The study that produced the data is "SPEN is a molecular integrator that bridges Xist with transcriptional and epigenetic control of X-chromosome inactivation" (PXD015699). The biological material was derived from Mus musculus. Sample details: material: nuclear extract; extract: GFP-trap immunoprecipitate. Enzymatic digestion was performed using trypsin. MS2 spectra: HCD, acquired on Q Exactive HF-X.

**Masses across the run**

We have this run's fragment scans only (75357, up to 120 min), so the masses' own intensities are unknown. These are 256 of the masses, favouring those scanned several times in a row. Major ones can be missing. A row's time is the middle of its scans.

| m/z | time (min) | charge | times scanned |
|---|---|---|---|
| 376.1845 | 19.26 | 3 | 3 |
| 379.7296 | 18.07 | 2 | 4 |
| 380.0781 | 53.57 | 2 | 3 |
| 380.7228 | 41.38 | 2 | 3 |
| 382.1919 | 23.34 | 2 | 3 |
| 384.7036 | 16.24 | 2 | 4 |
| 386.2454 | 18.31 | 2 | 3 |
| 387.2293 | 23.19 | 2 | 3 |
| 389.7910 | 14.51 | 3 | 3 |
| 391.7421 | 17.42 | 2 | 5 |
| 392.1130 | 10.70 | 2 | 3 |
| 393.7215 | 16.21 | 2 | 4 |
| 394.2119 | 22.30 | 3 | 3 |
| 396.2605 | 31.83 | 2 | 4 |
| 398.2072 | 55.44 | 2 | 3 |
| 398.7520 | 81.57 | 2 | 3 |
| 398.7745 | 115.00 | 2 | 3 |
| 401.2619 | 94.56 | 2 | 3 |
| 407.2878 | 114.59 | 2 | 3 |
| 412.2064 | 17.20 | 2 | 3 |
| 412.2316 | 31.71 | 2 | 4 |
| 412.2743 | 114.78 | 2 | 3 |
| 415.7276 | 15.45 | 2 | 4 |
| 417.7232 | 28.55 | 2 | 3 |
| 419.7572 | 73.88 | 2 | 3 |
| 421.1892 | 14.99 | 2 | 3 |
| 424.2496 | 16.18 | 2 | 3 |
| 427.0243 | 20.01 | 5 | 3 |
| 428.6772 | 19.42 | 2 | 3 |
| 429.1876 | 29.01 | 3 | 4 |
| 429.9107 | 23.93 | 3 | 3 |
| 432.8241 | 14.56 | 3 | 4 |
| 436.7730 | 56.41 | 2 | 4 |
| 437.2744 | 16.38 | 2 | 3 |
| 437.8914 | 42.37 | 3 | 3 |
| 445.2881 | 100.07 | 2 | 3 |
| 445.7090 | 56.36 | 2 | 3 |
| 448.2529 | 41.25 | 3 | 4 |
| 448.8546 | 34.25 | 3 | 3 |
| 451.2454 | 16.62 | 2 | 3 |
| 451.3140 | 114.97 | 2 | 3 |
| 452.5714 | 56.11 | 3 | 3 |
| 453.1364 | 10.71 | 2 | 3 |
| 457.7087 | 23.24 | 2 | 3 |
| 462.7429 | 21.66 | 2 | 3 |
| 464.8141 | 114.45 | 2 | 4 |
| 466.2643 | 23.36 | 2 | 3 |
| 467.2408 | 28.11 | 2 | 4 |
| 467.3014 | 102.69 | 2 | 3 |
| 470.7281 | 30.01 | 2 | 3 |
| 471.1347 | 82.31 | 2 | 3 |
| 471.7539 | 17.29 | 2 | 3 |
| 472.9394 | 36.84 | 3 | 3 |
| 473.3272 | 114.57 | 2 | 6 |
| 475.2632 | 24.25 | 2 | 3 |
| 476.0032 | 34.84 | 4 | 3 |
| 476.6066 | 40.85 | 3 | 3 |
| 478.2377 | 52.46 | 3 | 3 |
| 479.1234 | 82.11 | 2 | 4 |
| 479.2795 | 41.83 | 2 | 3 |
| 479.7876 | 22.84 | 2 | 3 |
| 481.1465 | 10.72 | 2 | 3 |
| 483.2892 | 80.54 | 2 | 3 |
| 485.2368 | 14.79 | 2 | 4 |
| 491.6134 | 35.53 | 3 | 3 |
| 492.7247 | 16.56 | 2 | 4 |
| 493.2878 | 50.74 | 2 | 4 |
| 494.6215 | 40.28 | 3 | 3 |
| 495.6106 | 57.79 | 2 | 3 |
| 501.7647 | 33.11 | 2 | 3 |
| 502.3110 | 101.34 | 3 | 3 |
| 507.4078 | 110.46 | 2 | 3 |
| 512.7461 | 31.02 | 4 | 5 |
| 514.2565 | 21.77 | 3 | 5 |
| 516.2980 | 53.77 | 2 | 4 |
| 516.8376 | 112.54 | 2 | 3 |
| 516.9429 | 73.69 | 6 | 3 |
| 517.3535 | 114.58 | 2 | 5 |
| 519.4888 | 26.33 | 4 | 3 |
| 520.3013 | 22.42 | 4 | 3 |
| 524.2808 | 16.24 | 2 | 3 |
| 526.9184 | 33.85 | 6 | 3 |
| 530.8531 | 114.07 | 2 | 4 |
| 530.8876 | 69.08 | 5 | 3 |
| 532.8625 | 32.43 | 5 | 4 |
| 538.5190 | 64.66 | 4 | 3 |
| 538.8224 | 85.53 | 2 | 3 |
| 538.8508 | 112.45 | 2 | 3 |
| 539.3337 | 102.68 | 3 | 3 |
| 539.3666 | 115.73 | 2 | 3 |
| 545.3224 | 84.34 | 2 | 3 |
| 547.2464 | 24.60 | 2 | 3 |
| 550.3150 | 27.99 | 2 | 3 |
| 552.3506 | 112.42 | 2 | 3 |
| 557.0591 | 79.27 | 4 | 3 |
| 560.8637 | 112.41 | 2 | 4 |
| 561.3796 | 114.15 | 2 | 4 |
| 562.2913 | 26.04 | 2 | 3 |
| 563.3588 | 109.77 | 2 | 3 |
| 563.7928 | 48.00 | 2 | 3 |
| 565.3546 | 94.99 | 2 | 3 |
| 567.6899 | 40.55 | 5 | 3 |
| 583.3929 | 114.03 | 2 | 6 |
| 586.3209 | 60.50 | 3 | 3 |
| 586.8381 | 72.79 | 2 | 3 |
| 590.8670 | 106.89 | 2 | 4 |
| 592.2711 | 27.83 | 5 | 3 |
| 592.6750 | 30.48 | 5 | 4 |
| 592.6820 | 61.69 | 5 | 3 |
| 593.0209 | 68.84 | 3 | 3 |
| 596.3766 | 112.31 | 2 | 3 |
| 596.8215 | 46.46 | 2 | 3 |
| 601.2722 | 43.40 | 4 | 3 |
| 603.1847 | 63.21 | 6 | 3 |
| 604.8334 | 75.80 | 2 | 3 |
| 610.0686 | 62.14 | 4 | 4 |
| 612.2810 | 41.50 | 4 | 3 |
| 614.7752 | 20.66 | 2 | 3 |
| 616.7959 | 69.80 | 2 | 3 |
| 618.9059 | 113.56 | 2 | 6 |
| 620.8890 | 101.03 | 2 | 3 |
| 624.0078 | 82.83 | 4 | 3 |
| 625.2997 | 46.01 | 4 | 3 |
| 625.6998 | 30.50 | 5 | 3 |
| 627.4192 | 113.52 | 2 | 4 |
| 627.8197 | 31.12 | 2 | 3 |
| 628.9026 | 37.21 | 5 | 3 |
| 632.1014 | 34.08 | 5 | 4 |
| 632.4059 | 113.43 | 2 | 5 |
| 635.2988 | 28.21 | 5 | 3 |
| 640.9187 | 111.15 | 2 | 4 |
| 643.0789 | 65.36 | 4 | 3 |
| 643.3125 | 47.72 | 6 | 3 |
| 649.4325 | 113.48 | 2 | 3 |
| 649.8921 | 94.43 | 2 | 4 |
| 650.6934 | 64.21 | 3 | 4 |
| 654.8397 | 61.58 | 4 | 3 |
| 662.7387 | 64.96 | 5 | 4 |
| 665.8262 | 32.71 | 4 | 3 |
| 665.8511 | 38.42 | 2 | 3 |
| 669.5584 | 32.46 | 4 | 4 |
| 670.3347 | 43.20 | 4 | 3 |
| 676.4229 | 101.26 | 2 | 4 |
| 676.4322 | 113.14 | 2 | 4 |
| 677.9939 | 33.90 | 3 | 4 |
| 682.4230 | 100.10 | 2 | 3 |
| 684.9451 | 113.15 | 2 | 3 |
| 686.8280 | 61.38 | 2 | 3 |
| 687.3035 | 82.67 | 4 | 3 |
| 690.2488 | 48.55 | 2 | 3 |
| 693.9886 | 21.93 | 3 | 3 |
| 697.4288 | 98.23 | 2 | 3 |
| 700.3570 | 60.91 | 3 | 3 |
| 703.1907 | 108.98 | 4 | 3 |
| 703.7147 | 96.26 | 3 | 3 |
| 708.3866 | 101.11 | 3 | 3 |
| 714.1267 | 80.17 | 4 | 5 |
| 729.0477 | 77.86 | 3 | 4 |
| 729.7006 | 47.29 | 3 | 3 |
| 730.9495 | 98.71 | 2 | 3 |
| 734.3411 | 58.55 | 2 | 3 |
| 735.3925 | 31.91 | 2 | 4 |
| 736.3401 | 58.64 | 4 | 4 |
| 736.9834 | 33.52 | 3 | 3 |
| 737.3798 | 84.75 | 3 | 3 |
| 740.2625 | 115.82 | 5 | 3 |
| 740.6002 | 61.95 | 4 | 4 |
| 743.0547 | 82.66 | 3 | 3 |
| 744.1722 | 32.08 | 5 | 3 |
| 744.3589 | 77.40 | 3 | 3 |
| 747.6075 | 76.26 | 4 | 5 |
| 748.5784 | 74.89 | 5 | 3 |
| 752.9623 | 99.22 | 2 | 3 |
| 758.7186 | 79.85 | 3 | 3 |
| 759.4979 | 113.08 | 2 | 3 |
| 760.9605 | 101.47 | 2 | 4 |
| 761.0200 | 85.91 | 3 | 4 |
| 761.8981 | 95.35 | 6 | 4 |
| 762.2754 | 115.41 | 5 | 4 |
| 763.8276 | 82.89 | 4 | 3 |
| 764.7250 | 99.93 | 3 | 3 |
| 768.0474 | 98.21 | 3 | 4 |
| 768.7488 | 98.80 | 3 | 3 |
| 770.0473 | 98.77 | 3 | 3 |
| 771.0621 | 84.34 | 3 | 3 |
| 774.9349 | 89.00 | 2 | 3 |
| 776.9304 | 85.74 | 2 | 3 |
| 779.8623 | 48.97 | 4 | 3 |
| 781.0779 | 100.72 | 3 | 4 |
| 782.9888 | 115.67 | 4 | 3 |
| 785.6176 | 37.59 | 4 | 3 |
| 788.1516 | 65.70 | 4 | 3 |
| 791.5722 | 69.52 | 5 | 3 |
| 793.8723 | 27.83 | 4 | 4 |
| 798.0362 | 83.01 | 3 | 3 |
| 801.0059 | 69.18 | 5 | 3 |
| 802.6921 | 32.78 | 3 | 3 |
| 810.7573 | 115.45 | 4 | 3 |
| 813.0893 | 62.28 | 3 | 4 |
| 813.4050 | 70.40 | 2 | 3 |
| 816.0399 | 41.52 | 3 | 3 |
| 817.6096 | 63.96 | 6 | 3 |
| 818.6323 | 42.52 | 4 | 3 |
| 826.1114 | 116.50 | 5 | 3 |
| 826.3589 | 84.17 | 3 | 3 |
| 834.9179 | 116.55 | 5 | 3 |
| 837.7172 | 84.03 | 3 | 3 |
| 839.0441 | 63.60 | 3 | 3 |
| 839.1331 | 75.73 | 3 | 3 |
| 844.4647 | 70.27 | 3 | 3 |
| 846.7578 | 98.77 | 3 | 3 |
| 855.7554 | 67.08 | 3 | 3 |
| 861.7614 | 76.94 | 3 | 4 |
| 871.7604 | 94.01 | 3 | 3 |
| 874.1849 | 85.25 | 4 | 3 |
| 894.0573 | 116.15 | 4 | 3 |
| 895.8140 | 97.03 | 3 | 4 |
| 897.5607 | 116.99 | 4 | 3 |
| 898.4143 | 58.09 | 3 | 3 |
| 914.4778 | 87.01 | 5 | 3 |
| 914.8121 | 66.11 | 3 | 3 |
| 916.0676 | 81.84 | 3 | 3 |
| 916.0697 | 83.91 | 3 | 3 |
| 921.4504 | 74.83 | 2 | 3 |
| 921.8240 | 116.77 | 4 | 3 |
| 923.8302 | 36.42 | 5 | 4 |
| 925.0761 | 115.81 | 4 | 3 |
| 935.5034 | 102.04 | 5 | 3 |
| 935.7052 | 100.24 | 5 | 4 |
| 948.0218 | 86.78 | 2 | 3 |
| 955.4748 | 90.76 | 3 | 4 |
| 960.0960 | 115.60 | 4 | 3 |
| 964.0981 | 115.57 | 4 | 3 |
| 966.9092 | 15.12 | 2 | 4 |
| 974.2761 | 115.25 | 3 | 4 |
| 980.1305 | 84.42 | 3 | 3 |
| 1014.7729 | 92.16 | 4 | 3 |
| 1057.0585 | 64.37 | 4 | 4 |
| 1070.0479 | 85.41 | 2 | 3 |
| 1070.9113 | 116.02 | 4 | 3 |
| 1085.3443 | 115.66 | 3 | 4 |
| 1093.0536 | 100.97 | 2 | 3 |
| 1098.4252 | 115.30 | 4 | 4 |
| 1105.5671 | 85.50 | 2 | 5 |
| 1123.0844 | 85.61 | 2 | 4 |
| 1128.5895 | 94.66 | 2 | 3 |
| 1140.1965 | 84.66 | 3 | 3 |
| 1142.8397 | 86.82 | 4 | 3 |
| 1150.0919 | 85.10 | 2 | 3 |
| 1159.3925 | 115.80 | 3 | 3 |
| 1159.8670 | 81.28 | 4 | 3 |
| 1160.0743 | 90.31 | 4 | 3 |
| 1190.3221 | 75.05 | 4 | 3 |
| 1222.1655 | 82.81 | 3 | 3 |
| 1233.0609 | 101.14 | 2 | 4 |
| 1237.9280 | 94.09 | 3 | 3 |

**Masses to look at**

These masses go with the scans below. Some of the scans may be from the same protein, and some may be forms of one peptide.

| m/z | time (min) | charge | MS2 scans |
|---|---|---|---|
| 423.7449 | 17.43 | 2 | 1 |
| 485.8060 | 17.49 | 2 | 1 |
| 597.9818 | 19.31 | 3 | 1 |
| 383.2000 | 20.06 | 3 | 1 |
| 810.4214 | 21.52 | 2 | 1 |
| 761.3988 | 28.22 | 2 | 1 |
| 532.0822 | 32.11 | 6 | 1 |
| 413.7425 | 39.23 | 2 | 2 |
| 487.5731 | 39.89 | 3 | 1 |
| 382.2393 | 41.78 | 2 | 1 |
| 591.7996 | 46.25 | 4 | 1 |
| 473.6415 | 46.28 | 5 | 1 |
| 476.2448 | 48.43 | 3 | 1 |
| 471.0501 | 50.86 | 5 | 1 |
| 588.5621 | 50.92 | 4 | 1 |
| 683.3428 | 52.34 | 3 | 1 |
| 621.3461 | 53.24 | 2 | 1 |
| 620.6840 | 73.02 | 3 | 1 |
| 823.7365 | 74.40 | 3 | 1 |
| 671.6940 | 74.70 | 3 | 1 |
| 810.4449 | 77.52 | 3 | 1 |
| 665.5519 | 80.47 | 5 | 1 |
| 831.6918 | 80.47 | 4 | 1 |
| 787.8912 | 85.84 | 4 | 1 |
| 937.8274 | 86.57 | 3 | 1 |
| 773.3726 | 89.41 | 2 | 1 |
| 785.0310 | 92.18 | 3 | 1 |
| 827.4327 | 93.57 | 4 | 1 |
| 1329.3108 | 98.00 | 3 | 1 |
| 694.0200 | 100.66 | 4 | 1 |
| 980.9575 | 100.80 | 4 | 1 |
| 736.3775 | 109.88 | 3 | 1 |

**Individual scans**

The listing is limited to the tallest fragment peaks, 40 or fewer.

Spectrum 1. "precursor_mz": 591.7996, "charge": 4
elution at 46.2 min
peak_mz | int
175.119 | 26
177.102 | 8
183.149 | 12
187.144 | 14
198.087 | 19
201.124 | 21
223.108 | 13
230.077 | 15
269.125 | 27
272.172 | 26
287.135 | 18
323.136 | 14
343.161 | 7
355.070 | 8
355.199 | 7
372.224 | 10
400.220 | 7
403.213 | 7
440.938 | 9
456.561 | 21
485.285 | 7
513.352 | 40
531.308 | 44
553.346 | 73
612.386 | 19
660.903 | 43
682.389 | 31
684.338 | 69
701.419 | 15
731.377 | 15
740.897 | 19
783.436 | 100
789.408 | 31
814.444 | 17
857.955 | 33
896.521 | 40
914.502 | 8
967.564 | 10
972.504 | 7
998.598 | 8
Best candidate: GSYNDLSFVTHANKEGIPMRK 90%
Ion assignments: 531.308 = y4 | 701.419 = y6 | 740.897 = y13++ | 814.444 = y14++ | 857.955 = y15++ | 914.502 = y16++
Another precursor seems to contribute: GASALTEPLAPR (2+), giving 175.119 = y1 | 272.172 = y2 | 287.135 = b4 | 400.220 = b5 | 553.346 = y5 | 682.389 = y6 | 783.436 = y7 | 896.521 = y8 | 967.564 = y9

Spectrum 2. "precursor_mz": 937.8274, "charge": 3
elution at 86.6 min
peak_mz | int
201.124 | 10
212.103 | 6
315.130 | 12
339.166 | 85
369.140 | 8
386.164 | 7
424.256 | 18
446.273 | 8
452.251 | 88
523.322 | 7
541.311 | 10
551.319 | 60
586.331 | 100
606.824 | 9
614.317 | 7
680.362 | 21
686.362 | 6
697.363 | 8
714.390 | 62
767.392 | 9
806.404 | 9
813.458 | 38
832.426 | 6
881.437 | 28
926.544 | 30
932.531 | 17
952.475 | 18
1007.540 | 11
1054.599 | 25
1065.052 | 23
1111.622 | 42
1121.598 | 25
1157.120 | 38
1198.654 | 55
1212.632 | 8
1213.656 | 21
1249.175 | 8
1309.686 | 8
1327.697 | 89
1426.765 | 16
Best candidate: ANEALAIDTLLISDELFRHQDVATR 90%
Ion assignments: 315.130 = b3 | 369.140 = b4-NH3 | 386.164 = b4 | 446.273 = y4 | 686.362 = y11++ | 881.437 = b9-H2O | 1007.540 = y17++ | 1065.052 = y18++ | 1121.598 = y19++ | 1157.120 = y20++ | 1213.656 = y21++ | 1249.175 = y22++

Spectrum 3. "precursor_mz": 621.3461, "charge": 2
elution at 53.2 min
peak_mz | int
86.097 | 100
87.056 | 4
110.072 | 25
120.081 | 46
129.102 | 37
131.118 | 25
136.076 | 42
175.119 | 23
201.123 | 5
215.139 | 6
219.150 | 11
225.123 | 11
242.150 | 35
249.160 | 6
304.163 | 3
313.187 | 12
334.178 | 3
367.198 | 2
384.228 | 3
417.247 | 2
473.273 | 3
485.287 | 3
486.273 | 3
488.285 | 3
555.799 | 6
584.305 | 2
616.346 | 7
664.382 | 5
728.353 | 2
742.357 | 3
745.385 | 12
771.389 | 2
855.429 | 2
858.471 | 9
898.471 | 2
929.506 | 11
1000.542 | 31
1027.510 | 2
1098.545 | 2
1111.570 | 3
Best candidate: LQAALEQALER 99%
Ion assignments: 86.097 = L/I immonium | 175.119 = y1 | 225.123 = b2-NH3 | 242.150 = b2 | 304.163 = y2 | 313.187 = b3 | 367.198 = b4-NH3 | 384.228 = b4 | 417.247 = y3 | 488.285 = y4 | 555.799 = y10-H2O++ | 616.346 = y5 | 728.353 = y6-NH3 | 745.385 = y6 | 858.471 = y7 | 929.506 = y8 | 1000.542 = y9 | 1111.570 = y10-NH3

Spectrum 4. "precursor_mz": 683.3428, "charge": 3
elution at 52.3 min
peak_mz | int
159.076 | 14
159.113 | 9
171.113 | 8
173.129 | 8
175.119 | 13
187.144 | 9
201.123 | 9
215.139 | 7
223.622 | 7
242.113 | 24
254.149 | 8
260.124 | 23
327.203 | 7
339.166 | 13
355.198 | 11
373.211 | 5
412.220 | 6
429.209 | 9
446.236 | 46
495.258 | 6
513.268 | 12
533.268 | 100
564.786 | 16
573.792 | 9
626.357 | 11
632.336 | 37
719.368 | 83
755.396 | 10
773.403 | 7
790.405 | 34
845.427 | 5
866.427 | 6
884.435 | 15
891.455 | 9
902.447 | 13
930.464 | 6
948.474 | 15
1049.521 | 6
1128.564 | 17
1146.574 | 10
Best candidate: TGTLGTLEEPTGTASVSPSSR 99%
Ion assignments: 159.076 = b2 | 171.113 = LG internal | 175.119 = y1 | 187.144 = TL-CO internal | 215.139 = TL internal | 223.622 = y4++ | 242.113 = b3-H2O | 260.124 = b3 | 355.198 = b4-H2O | 373.211 = b4 | 412.220 = b5-H2O | 429.209 = y4-NH3 | 446.236 = y4 | 513.268 = b6-H2O | 533.268 = y5 | 564.786 = y12-H2O++ | 573.792 = y12++ | 626.357 = b7-H2O | 632.336 = y6 | 719.368 = y7 | 755.396 = b8-H2O | 773.403 = b8 | 790.405 = y8 | 884.435 = b9-H2O | 891.455 = y9 | 902.447 = b9 | 930.464 = y10-H2O | 948.474 = y10 | 1049.521 = y11 | 1128.564 = y12-H2O | 1146.574 = y12

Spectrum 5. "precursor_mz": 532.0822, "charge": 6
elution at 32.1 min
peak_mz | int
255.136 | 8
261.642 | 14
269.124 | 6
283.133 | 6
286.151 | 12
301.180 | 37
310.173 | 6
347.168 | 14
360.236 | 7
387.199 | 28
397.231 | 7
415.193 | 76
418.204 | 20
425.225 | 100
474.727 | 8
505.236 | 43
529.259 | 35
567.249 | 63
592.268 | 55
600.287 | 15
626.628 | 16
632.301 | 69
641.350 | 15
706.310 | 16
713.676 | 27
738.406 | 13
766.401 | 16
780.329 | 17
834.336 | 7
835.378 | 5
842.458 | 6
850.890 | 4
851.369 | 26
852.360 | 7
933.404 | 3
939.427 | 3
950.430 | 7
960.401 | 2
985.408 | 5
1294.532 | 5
Best candidate: no peptide assigned

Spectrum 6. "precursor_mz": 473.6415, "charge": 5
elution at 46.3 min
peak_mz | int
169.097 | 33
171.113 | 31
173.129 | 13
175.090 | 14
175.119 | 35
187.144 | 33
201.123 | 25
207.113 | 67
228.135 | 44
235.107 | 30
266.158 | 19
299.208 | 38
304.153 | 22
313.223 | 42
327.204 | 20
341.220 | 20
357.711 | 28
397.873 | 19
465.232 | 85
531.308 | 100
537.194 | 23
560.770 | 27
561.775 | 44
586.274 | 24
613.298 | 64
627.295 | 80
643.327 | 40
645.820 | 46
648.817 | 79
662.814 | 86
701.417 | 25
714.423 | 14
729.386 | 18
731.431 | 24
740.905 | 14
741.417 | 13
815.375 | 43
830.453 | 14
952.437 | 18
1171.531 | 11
The same neutral mass as scan 1, at another charge and at about the same time. The peaks in common include that scan's y4, y6 and y13++.
Best candidate: GSYNDLSFVTHANKEGIPMRK 90%
Ion assignments: 266.158 = y4++ | 531.308 = y4 | 537.194 = b5 | 701.417 = y6 | 740.905 = y13++ | 830.453 = y7

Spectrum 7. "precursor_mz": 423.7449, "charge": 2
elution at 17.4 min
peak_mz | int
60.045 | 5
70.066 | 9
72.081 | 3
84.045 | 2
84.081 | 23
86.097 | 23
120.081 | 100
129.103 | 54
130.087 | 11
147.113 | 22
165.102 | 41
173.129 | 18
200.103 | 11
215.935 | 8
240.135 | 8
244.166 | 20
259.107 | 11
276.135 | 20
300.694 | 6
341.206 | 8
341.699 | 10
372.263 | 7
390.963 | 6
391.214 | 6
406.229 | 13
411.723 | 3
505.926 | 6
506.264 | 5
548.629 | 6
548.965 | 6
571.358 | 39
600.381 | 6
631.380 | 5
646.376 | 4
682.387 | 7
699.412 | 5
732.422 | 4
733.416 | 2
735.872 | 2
Best candidate: FQAQKPK 99%
Ion assignments: 70.066 = P immonium | 84.045 = Q-NH3 immonium | 84.081 = K-NH3 immonium | 120.081 = F immonium | 129.103 = y1-H2O | 130.087 = y1-NH3 | 147.113 = y1 | 200.103 = QA internal | 244.166 = y2 | 259.107 = b2-NH3 | 276.135 = b2 | 341.699 = y6-NH3++ | 372.263 = y3 | 571.358 = y5 | 682.387 = y6-NH3 | 699.412 = y6

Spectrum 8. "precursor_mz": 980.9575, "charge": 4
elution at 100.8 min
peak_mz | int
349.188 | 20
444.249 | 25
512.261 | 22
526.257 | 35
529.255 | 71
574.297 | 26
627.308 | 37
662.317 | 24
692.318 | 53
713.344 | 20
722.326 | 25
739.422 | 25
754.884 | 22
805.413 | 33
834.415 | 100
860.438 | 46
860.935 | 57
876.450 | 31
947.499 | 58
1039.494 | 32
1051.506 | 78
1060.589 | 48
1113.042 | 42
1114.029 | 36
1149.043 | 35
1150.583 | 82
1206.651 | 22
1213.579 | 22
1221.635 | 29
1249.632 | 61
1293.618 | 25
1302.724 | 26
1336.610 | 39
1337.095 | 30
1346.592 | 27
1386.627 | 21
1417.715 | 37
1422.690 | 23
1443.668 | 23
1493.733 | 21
Best candidate: MEYFRPNIVVSGCEAFEEDTWDELLIGDVEMKR 90%
Ion assignments: 526.257 = b8++ | 834.415 = y7 | 947.499 = y8 | 1039.494 = y17++ | 1051.506 = b8 | 1060.589 = y9 | 1113.042 = y18++ | 1150.583 = b9 | 1249.632 = b10 | 1302.724 = y11 | 1336.610 = y23++ | 1417.715 = y12

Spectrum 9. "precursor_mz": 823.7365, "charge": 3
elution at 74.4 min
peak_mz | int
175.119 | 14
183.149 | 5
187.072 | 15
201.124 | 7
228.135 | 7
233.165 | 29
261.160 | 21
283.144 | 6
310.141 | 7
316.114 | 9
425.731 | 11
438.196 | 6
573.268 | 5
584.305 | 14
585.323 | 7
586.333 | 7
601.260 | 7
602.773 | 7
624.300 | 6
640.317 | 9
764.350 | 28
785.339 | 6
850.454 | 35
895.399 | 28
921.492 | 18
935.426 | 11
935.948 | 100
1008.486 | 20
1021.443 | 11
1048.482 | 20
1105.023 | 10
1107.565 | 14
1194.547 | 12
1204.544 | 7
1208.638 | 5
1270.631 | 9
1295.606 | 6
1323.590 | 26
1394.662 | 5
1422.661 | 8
Best candidate: no reliable match
Seems to contain ions of: LRSYEDMIGEEVPPDQYYWAPLAQHER (4+), giving 175.119 = y1 | 640.317 = y5 | 850.454 = y7 | 895.399 = b7 | 921.492 = y8 | 1008.486 = b8 | 1107.565 = y9 | 1194.547 = b10 | 1270.631 = y10 | 1323.590 = b11 | 1422.661 = b12

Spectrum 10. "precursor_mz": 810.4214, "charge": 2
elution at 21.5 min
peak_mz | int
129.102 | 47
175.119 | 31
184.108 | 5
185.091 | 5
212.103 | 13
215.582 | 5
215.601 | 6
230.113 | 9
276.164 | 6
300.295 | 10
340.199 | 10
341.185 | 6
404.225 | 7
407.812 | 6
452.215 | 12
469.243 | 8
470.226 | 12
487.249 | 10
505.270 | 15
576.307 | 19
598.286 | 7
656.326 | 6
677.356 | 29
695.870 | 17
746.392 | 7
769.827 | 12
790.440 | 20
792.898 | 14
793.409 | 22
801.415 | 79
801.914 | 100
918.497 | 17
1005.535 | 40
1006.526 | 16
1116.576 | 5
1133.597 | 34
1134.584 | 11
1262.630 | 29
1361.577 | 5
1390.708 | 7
Best candidate: QTKEQSQLTATQTR 99%
Ion assignments: 175.119 = y1 | 212.103 = b2-H2O | 230.113 = b2 | 276.164 = y2 | 340.199 = b3-H2O | 341.185 = b3-NH3 | 404.225 = y3 | 469.243 = b4-H2O | 470.226 = b4-NH3 | 487.249 = b4 | 505.270 = y4 | 576.307 = y5 | 598.286 = b5-NH3 | 677.356 = y6 | 695.870 = y12++ | 746.392 = y13++ | 790.440 = y7 | 801.415 = precursor-H2O++ | 801.914 = precursor-NH3++ | 918.497 = y8 | 1005.535 = y9 | 1116.576 = y10-NH3 | 1133.597 = y10 | 1262.630 = y11 | 1390.708 = y12

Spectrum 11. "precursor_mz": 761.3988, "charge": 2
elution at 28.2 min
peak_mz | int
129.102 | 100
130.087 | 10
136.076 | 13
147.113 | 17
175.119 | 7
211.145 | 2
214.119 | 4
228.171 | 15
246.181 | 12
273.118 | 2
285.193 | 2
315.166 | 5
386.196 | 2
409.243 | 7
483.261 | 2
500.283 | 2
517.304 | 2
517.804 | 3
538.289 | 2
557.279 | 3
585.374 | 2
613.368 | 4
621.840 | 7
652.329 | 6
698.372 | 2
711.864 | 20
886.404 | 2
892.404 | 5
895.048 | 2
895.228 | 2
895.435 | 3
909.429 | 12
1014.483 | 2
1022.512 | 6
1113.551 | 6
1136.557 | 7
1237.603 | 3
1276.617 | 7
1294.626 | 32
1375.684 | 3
Best candidate: VKGTNIQENEYVK 99%
Ion assignments: 129.102 = y1-H2O | 130.087 = y1-NH3 | 136.076 = Y immonium | 147.113 = y1 | 211.145 = b2-NH3 | 228.171 = b2 | 246.181 = y2 | 273.118 = GTN internal | 285.193 = b3 | 409.243 = y3 | 483.261 = b5-NH3 | 500.283 = b5 | 538.289 = y4 | 557.279 = b10++ | 585.374 = a6 | 613.368 = b6 | 652.329 = y5 | 711.864 = y12++ | 892.404 = y7-NH3 | 909.429 = y7 | 1022.512 = y8 | 1113.551 = b10 | 1136.557 = y9 | 1237.603 = y10 | 1276.617 = b11 | 1294.626 = y11 | 1375.684 = b12

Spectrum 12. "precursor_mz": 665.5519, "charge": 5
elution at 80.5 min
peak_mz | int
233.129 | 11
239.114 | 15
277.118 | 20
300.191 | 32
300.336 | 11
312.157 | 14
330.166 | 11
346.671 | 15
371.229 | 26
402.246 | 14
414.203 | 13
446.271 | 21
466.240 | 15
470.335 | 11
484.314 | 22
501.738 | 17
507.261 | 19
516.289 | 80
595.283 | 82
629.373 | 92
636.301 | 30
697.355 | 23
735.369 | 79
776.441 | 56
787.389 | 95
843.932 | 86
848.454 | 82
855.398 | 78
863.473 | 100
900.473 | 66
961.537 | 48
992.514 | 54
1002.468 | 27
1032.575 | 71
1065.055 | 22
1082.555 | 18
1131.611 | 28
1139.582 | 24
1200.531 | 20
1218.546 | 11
Best candidate: QVERANEALAIDTLLISDELFRHQDVATR 90%
Ion assignments: 312.157 = IDT-H2O internal | 330.166 = IDT internal | 414.203 = b7++ | 446.271 = y4 | 697.355 = b13-H2O++ | 787.389 = y13++ | 843.932 = y14++ | 900.473 = y15++ | 1065.055 = y18++ | 1082.555 = b10
Another precursor seems to contribute: THNLEPYFESFINNLR (3+), giving 239.114 = b2 | 402.246 = y3 | 466.240 = b4 | 516.289 = y4 | 595.283 = b5 | 629.373 = y5 | 776.441 = y6 | 855.398 = b7 | 863.473 = y7 | 992.514 = y8 | 1002.468 = b8 | 1139.582 = y9 | 1218.546 = b10

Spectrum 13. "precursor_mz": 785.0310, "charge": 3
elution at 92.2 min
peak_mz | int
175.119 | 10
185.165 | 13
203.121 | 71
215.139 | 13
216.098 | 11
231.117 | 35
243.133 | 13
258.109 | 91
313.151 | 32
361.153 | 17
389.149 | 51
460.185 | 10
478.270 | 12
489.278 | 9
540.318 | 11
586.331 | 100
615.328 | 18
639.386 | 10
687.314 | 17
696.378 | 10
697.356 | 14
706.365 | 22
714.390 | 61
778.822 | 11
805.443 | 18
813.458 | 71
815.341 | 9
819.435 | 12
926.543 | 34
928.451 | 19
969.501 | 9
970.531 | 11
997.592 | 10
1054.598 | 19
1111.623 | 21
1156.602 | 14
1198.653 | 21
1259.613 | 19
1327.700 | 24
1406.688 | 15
Best candidate: MVIEDETEFCGEELLHSMLK 90%
Ion assignments: 203.121 = a2 | 231.117 = b2 | 478.270 = y4 | 615.328 = y5 | 970.531 = y8 | 1156.602 = y10 | 1259.613 = y11 | 1406.688 = y12

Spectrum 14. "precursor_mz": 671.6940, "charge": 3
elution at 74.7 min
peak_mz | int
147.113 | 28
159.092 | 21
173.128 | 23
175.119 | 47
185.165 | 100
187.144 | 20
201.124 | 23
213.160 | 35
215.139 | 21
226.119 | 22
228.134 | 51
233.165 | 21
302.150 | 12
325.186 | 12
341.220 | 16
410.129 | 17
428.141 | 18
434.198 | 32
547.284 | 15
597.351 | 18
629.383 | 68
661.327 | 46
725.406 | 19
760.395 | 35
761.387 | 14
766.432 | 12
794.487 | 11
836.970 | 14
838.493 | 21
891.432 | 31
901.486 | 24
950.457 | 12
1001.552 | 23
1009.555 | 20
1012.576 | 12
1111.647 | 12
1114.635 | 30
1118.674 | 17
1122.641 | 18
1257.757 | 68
Best candidate: LKELPVEEALMVNLGSDR 90%
Ion assignments: 175.119 = y1 | 434.198 = y4 | 547.284 = y5 | 661.327 = y6 | 760.395 = y7 | 891.432 = y8 | 1009.555 = b9 | 1122.641 = b10

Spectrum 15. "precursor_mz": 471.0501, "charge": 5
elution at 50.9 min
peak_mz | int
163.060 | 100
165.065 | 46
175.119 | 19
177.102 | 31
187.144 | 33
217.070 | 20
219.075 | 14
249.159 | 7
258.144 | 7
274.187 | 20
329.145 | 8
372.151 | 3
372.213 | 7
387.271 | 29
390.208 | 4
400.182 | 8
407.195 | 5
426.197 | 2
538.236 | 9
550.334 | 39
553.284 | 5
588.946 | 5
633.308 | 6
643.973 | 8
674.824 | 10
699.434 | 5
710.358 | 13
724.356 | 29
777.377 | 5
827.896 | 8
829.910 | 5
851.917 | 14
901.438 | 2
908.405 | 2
Best candidate: LSYTGRDDRHFVPTGVYIVR 90%
Ion assignments: 175.119 = y1 | 258.144 = TGV internal | 274.187 = y2 | 387.271 = y3 | 550.334 = y4 | 674.824 = b11++ | 724.356 = b12++ | 851.917 = b15++ | 908.405 = b8

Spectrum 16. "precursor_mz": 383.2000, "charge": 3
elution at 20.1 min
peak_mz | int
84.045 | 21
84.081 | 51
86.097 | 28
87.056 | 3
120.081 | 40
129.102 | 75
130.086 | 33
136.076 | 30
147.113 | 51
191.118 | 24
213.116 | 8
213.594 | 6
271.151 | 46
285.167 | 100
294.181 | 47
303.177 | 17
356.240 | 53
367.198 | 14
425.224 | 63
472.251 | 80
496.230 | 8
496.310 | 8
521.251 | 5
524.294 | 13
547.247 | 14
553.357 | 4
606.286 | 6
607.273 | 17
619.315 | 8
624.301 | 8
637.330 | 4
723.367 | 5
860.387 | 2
Best candidate: RNPGVQEGYK 99%
Ion assignments: 84.045 = E-H2O immonium | 84.081 = K-NH3 immonium | 87.056 = N immonium | 129.102 = y1-H2O | 130.086 = y1-NH3 | 136.076 = Y immonium | 147.113 = y1 | 213.116 = b4++ | 271.151 = b2 | 367.198 = y3 | 425.224 = b4 | 524.294 = b5 | 606.286 = y5-H2O | 607.273 = y5-NH3 | 624.301 = y5 | 723.367 = y6

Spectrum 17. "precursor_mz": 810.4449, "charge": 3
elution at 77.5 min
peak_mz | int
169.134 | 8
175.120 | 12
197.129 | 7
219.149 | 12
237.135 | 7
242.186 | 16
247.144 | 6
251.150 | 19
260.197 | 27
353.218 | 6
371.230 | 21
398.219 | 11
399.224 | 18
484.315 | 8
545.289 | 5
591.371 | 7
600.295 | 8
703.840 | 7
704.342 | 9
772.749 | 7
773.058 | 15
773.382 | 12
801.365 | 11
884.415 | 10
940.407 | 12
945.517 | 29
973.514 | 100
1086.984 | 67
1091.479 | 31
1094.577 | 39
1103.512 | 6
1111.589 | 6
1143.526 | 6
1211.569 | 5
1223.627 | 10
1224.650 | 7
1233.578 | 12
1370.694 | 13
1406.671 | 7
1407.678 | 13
Best candidate: LKELPVEEALMVNLGSDRFIR 90%
Ion assignments: 175.120 = y1 | 242.186 = b2 | 353.218 = b3-H2O | 371.230 = b3 | 484.315 = b4 | 591.371 = y4 | 772.749 = y20+++ | 973.514 = y17++ | 1094.577 = y19++

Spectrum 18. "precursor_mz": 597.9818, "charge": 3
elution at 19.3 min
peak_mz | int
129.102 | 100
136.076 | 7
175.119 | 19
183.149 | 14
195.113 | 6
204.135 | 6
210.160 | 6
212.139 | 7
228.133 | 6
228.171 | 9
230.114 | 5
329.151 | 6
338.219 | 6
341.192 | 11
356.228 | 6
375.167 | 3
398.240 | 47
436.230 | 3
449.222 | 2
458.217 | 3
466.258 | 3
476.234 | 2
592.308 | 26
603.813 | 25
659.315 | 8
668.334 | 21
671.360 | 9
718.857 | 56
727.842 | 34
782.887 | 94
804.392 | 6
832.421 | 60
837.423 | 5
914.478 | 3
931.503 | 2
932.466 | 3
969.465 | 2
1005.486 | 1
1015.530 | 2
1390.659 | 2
Best candidate: KVQTESSTGSVGSNRVR 99%
Ion assignments: 175.119 = y1 | 210.160 = b2-H2O | 228.133 = VQ internal | 228.171 = b2 | 230.114 = QT internal | 338.219 = b3-H2O | 356.228 = b3 | 466.258 = y9++ | 592.308 = precursor-NH3+++ | 603.813 = y12++ | 668.334 = y13++ | 671.360 = y6-NH3 | 718.857 = y14++ | 782.887 = y15++ | 832.421 = y16++ | 914.478 = y9-NH3 | 931.503 = y9 | 1005.486 = b10 | 1015.530 = y10-NH3

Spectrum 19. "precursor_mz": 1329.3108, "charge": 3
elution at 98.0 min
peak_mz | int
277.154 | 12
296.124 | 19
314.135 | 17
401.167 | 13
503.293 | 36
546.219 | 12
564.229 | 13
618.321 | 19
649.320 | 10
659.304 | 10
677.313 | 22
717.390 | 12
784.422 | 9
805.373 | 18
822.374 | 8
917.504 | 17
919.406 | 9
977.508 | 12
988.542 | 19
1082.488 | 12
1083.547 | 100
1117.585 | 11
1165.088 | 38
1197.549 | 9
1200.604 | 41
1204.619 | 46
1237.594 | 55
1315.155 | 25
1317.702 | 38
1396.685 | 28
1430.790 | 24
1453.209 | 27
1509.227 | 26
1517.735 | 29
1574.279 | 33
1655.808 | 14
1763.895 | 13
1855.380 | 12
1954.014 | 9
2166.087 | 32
Best candidate: LYPSESYLQNYEVAYPDCSPVHLISEASLVDLNTR 99%
Ion assignments: 277.154 = b2 | 296.124 = PSE-H2O internal | 314.135 = PSE internal | 401.167 = PSES internal | 503.293 = y4 | 564.229 = PSESY internal | 618.321 = y5 | 649.320 = a6 | 659.304 = b6-H2O | 677.313 = b6 | 717.390 = y6 | 784.422 = y14++ | 822.374 = b7-H2O | 917.504 = y8 | 977.508 = y18++ | 988.542 = y9 | 1083.547 = y20++ | 1117.585 = y10 | 1165.088 = y21++ | 1200.604 = y22++ | 1204.619 = y11 | 1317.702 = y12 | 1430.790 = y13 | 1453.209 = y26++ | 1855.380 = y33++ | 1954.014 = y18 | 2166.087 = y20

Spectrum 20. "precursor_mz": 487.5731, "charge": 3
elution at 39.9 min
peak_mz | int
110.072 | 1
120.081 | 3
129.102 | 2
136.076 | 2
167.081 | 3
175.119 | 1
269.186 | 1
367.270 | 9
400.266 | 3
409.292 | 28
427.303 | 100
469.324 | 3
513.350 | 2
Best candidate: QMDDEDTLLPRK 60%
Ion assignments: 129.102 = y1-H2O | 400.266 = y3 | 513.350 = y4

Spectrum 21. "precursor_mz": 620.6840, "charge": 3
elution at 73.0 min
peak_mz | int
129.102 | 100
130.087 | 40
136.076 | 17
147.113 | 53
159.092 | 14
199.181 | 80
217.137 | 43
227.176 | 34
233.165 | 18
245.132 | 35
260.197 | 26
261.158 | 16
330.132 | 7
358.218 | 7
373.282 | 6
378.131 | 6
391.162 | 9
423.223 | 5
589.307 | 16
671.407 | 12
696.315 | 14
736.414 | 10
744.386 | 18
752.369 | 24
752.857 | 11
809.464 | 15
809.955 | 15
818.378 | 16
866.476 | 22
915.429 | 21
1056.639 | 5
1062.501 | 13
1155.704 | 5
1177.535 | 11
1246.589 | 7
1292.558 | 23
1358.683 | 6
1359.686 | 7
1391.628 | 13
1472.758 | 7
Best candidate: KNFEWVADRVELLLK 99%
Ion assignments: 129.102 = y1-H2O | 130.087 = y1-NH3 | 147.113 = y1 | 159.092 = W immonium | 260.197 = y2 | 373.282 = y3 | 391.162 = NFE internal | 671.407 = y11++ | 744.386 = b12++ | 809.464 = y13++ | 866.476 = y14++ | 1056.639 = y9 | 1155.704 = y10
Another precursor seems to contribute: LIMLVDDFYYGRDGGK (3+), giving 227.176 = b2 | 261.158 = y3 | 358.218 = b3 | 589.307 = y6 | 752.369 = y7 | 915.429 = y8 | 1062.501 = y9 | 1177.535 = y10 | 1292.558 = y11 | 1391.628 = y12

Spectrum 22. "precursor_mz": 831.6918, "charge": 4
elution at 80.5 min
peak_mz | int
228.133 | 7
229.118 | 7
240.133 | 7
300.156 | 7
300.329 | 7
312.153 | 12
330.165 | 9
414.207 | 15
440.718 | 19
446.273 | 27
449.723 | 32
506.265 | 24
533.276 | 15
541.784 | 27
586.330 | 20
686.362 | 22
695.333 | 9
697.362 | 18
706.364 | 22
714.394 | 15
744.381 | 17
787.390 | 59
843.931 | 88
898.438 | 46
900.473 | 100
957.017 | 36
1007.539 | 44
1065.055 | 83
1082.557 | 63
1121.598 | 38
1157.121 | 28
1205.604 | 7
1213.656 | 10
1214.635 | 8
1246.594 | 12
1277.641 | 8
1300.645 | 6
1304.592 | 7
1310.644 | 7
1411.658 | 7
The same neutral mass as scan 12, at another charge and at about the same time. The peaks in common include scan 12's b7++, b10, y4, y13++, y14++, y15++ and y18++.
Best candidate: QVERANEALAIDTLLISDELFRHQDVATR 90%
Ion assignments: 228.133 = b2 | 229.118 = VE internal | 300.156 = AID internal | 312.153 = IDT-H2O internal | 330.165 = IDT internal | 414.207 = b7++ | 440.718 = b8-H2O++ | 446.273 = y4 | 449.723 = b8++ | 506.265 = b9++ | 533.276 = b10-NH3++ | 541.784 = b10++ | 686.362 = y11++ | 697.362 = b13-H2O++ | 706.364 = b13++ | 787.390 = y13++ | 843.931 = y14++ | 898.438 = b8 | 900.473 = y15++ | 957.017 = y16++ | 1007.539 = y17++ | 1065.055 = y18++ | 1082.557 = b10 | 1121.598 = y19++ | 1157.121 = y20++ | 1213.656 = y21++

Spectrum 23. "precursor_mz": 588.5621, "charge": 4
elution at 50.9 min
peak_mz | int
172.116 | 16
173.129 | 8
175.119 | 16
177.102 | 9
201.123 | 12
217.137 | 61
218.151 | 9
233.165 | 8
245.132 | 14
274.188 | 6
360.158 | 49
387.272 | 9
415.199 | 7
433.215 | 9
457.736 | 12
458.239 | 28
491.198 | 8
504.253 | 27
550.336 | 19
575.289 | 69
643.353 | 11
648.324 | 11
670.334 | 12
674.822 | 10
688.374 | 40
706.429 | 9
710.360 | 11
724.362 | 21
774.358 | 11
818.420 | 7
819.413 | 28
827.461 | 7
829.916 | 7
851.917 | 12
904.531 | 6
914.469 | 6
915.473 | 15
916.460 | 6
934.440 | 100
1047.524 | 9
The same neutral mass as scan 15, at another charge and at about the same time. Shared peaks include scan 15's b11++, b12++, b15++, y1, y2, y3 and y4.
Best candidate: LSYTGRDDRHFVPTGVYIVR 90%
Ion assignments: 173.129 = a2 | 175.119 = y1 | 201.123 = b2 | 274.188 = y2 | 387.272 = y3 | 504.253 = b5-H2O | 550.336 = y4 | 674.822 = b11++ | 706.429 = y6 | 724.362 = b12++ | 851.917 = b15++ | 904.531 = y8

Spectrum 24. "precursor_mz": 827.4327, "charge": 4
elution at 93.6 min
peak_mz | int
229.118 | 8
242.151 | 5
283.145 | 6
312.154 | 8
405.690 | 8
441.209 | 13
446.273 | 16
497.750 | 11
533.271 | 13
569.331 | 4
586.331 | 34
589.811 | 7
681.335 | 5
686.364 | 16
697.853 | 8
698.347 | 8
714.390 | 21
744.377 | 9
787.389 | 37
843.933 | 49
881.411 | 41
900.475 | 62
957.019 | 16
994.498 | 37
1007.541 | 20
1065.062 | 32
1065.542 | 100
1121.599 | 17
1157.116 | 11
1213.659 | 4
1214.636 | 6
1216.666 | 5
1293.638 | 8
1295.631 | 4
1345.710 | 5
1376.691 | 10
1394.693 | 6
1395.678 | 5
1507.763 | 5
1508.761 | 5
Against scan 12, this peptide measures about 17.02 Da lighter. Recurring here: that scan's y4, y13++, y14++, y15++ and y18++. Shifted by that mass, divided by the ion's charge: that scan's b7++ to 405.690, b10 to 1065.542.
Best candidate: (pyro)-QVERANEALAIDTLLISDELFRHQDVATR 90%
Ion assignments: 229.118 = VE internal | 312.154 = a3 | 405.690 = b7++ | 441.209 = b8++ | 446.273 = y4 | 497.750 = b9++ | 533.271 = b10++ | 589.811 = b11++ | 681.335 = b6 | 686.364 = y11++ | 697.853 = b13++ | 787.389 = y13++ | 843.933 = y14++ | 881.411 = b8 | 900.475 = y15++ | 957.019 = y16++ | 994.498 = b9 | 1007.541 = y17++ | 1065.062 = y18++ | 1065.542 = b10 | 1121.599 = y19++ | 1157.116 = y20++ | 1213.659 = y21++ | 1293.638 = b12 | 1376.691 = b13-H2O | 1394.693 = b13 | 1507.763 = b14 | 1508.761 = b14 isotope

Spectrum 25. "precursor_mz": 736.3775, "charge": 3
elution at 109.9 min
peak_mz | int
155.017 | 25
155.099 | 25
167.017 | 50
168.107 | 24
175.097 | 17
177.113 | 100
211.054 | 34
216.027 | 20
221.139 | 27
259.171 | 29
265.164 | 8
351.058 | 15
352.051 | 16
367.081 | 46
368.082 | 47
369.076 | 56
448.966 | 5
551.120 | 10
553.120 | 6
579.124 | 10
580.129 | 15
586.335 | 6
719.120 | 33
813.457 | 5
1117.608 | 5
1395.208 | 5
Best candidate: none found

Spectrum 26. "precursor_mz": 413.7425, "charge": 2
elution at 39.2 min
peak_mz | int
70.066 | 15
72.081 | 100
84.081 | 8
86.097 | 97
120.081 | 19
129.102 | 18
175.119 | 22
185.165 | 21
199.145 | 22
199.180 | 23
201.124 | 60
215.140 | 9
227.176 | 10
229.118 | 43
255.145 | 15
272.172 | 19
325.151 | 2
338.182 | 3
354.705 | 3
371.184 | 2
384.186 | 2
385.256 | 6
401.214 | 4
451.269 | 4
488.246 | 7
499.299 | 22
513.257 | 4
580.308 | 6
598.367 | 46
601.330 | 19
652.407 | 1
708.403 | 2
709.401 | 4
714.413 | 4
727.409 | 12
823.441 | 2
Best candidate: VEVNIPR 99%
Ion assignments: 70.066 = P immonium | 72.081 = V immonium | 86.097 = L/I immonium | 175.119 = y1 | 201.124 = a2 | 229.118 = b2 | 255.145 = y2-NH3 | 272.172 = y2 | 385.256 = y3 | 499.299 = y4 | 598.367 = y5 | 709.401 = y6-H2O | 727.409 = y6

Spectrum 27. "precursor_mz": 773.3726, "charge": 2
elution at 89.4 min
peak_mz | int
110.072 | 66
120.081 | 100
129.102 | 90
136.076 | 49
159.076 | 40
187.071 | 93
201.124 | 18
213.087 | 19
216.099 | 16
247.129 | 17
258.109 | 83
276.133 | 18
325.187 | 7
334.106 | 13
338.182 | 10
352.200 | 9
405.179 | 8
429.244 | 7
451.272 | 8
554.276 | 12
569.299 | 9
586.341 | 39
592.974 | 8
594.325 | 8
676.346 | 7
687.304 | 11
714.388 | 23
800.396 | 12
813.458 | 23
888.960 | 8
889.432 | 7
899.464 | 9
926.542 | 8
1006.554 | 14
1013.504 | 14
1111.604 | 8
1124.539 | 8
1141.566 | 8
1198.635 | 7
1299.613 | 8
Best candidate: DAAFQNVLTHVCLD 99%
Ion assignments: 110.072 = H immonium | 120.081 = F immonium | 159.076 = a2 | 187.071 = b2 | 247.129 = y2 | 258.109 = b3 | 276.133 = FQ internal | 338.182 = THV internal | 352.200 = LTH internal | 405.179 = b4 | 800.396 = y7 | 899.464 = y8 | 1013.504 = y9 | 1124.539 = y10-NH3 | 1141.566 = y10 | 1299.613 = b12

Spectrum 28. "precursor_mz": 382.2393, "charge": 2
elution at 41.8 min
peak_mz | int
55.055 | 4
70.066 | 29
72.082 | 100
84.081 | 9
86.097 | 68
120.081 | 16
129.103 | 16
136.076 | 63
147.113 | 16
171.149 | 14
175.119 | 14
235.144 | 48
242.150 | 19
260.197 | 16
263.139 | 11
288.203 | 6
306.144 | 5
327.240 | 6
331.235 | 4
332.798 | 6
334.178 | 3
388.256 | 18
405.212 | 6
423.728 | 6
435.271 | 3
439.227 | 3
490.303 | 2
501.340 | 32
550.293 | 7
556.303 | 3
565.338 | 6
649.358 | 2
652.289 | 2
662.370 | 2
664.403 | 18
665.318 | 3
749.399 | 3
Best candidate: VYLGALK 99%
Ion assignments: 72.082 = V immonium | 84.081 = K-NH3 immonium | 86.097 = L/I immonium | 129.103 = y1-H2O | 136.076 = Y immonium | 147.113 = y1 | 235.144 = a2 | 242.150 = LGA internal | 260.197 = y2 | 263.139 = b2 | 331.235 = y3 | 334.178 = YLG internal | 388.256 = y4 | 405.212 = YLGA internal | 501.340 = y5 | 664.403 = y6

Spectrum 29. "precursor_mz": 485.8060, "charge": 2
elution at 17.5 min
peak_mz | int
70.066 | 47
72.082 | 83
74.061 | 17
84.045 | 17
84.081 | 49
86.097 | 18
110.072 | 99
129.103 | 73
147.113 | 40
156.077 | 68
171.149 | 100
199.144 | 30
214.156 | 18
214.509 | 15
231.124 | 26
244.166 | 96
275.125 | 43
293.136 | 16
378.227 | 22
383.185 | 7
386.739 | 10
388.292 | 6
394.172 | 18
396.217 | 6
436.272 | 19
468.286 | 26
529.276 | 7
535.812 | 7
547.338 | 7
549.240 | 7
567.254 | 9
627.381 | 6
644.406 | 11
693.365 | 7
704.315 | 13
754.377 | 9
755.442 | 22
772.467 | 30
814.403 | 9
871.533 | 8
Best candidate: VVQQQKLK 99%
Ion assignments: 72.082 = V immonium | 84.045 = Q-NH3 immonium | 84.081 = K-NH3 immonium | 86.097 = L/I immonium | 129.103 = y1-H2O | 147.113 = y1 | 171.149 = a2 | 199.144 = b2 | 378.227 = y6-NH3++ | 386.739 = y6++ | 388.292 = y3 | 436.272 = y7++ | 627.381 = y5-NH3 | 644.406 = y5 | 755.442 = y6-NH3 | 772.467 = y6 | 871.533 = y7

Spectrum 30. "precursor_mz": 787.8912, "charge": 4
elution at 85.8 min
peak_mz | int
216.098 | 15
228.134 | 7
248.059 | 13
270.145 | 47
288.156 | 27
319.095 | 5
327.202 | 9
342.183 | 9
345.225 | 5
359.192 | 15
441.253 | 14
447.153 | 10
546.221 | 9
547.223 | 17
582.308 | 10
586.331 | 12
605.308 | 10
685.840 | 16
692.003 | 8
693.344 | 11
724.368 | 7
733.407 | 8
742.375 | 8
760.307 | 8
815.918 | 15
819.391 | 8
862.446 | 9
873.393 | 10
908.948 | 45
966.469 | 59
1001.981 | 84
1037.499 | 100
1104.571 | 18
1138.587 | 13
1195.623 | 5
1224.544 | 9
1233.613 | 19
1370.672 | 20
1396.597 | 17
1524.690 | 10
Best candidate: NTESDVNLVVPLMVIKGDHEFNDYMIR 90%
Ion assignments: 216.098 = b2 | 582.308 = y4 | 693.344 = y17+++ | 760.307 = b7 | 819.391 = y13++ | 873.393 = b8 | 1138.587 = y19++ | 1224.544 = y9 | 1396.597 = y11 | 1524.690 = y12

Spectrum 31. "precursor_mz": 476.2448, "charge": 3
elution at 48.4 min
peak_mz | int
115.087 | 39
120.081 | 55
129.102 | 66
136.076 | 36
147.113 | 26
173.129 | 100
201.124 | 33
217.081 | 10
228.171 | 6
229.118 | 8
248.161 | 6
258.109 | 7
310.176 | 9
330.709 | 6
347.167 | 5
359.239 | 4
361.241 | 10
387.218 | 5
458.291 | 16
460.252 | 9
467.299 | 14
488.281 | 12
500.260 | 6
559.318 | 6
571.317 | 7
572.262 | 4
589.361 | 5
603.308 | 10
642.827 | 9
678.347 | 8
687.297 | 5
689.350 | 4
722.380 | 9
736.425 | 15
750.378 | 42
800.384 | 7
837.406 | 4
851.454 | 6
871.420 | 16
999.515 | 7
Best candidate: AAGEVKALDDFYK 99%
Ion assignments: 115.087 = a2 | 120.081 = F immonium | 129.102 = y1-H2O | 136.076 = Y immonium | 147.113 = y1 | 258.109 = AGE internal | 310.176 = y2 | 500.260 = y8++ | 642.827 = y11++ | 678.347 = y12++ | 687.297 = y5 | 800.384 = y6 | 871.420 = y7 | 999.515 = y8

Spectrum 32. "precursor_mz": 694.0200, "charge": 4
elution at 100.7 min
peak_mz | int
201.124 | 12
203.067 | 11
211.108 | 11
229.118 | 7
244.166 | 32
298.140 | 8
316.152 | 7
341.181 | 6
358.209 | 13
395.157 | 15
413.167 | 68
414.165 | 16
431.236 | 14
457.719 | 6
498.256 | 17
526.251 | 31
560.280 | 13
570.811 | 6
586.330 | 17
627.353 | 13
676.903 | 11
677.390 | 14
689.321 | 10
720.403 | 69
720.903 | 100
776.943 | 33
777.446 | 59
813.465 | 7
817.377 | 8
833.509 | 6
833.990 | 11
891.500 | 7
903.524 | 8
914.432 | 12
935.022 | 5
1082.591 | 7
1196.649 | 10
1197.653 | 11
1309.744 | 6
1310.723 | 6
Best candidate: no peptide assigned

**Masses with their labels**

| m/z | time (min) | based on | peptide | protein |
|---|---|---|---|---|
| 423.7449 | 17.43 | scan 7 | FQAQKPK | D8Ertd738e |
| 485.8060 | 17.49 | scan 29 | VVQQQKLK | D8Ertd738e |
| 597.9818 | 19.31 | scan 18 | KVQTESSTGSVGSNRVR | Pelo |
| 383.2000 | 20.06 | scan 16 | RNPGVQEGYK | Paics |
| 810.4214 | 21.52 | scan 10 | QTKEQSQLTATQTR | Prpf8 |
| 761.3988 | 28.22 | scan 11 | VKGTNIQENEYVK | Pelo |
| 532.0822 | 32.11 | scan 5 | no label | - |
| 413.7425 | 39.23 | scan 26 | VEVNIPR | Pelo |
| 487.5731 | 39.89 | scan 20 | QMDDEDTLLPRK (uncertain) | Dennd2b, if the peptide is right |
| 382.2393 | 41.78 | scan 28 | VYLGALK | Prpf8 (or a close relative) |
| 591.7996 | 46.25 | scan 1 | GSYNDLSFVTHANKEGIPMRK | Pisd |
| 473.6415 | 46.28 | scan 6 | GSYNDLSFVTHANKEGIPMRK | Pisd |
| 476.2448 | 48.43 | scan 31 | AAGEVKALDDFYK | Pelo |
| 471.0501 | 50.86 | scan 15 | LSYTGRDDRHFVPTGVYIVR | Cmtr1 |
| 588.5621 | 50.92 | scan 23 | LSYTGRDDRHFVPTGVYIVR | Cmtr1 |
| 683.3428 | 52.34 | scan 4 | TGTLGTLEEPTGTASVSPSSR | Dennd2b |
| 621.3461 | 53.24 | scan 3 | LQAALEQALER | Dennd2b |
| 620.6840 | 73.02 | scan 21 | KNFEWVADRVELLLK | Paics |
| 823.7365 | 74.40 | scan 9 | no label | - |
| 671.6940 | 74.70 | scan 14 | LKELPVEEALMVNLGSDR | Dennd2b |
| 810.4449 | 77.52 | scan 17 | LKELPVEEALMVNLGSDRFIR | Dennd2b |
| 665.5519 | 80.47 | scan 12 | QVERANEALAIDTLLISDELFRHQDVATR | Pelo |
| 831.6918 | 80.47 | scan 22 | QVERANEALAIDTLLISDELFRHQDVATR | Pelo |
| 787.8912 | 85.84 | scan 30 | NTESDVNLVVPLMVIKGDHEFNDYMIR | Cmtr1 |
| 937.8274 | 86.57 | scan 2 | ANEALAIDTLLISDELFRHQDVATR | Pelo |
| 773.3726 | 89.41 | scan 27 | DAAFQNVLTHVCLD | Atad1 |
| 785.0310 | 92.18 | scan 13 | MVIEDETEFCGEELLHSMLK | Cmtr1 |
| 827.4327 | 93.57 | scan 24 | (pyro)-QVERANEALAIDTLLISDELFRHQDVATR | Pelo |
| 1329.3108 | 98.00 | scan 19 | LYPSESYLQNYEVAYPDCSPVHLISEASLVDLNTR | Mtarc2 |
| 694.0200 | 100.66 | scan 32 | no label | - |
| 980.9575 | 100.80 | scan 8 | MEYFRPNIVVSGCEAFEEDTWDELLIGDVEMKR | Mtarc2 |
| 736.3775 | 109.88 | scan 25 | no label | - |

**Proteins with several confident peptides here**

- Scans 2, 11, 12, 18, 22, 24, 26 and 31: 6 peptides of Protein pelota homolog (Pelo, Q80X73). These scans cover residues 46-62, 83-95, 163-169, 271-283 and 298-326 of its 385 residues.
- Scans 3, 4, 14 and 17: 4 peptides of DENN domain-containing protein 2B (Dennd2b, Q924W7). These scans cover residues 314-334, 956-976 and 989-999 of its 1134 residues. Scan 20 may belong here too.
- Scans 7 and 29: 2 peptides of Leydig cell tumor 10 kDa protein homolog (D8Ertd738e, Q8R1F0). These scans cover residues 8-14 and 40-47 of its 94 residues.
- Scans 8 and 19: 2 peptides of Mitochondrial amidoxime reducing component 2 (Mtarc2, Q922Q1). These scans cover residues 194-228 and 235-267 of its 338 residues.
- Scans 10 and 28: 2 peptides of Pre-mRNA-processing-splicing factor 8 (Prpf8, Q99PV0). These scans cover residues 87-93 and 2032-2045 of its 2335 residues. 1 of the peptides could also come from a close relative.
- Scans 13, 15, 23 and 30: 3 peptides of Cap-specific mRNA (nucleoside-2'-O-)-methyltransferase 1 (Cmtr1, Q9DBC3). These scans cover residues 181-200, 471-497 and 732-751 of its 837 residues.
- Scans 16 and 21: 2 peptides of Bifunctional phosphoribosylaminoimidazole carboxylase/phosphoribosylaminoimidazole succinocarboxamide synthetase (Paics, Q9DCL9). These scans cover residues 111-120 and 247-261 of its 425 residues.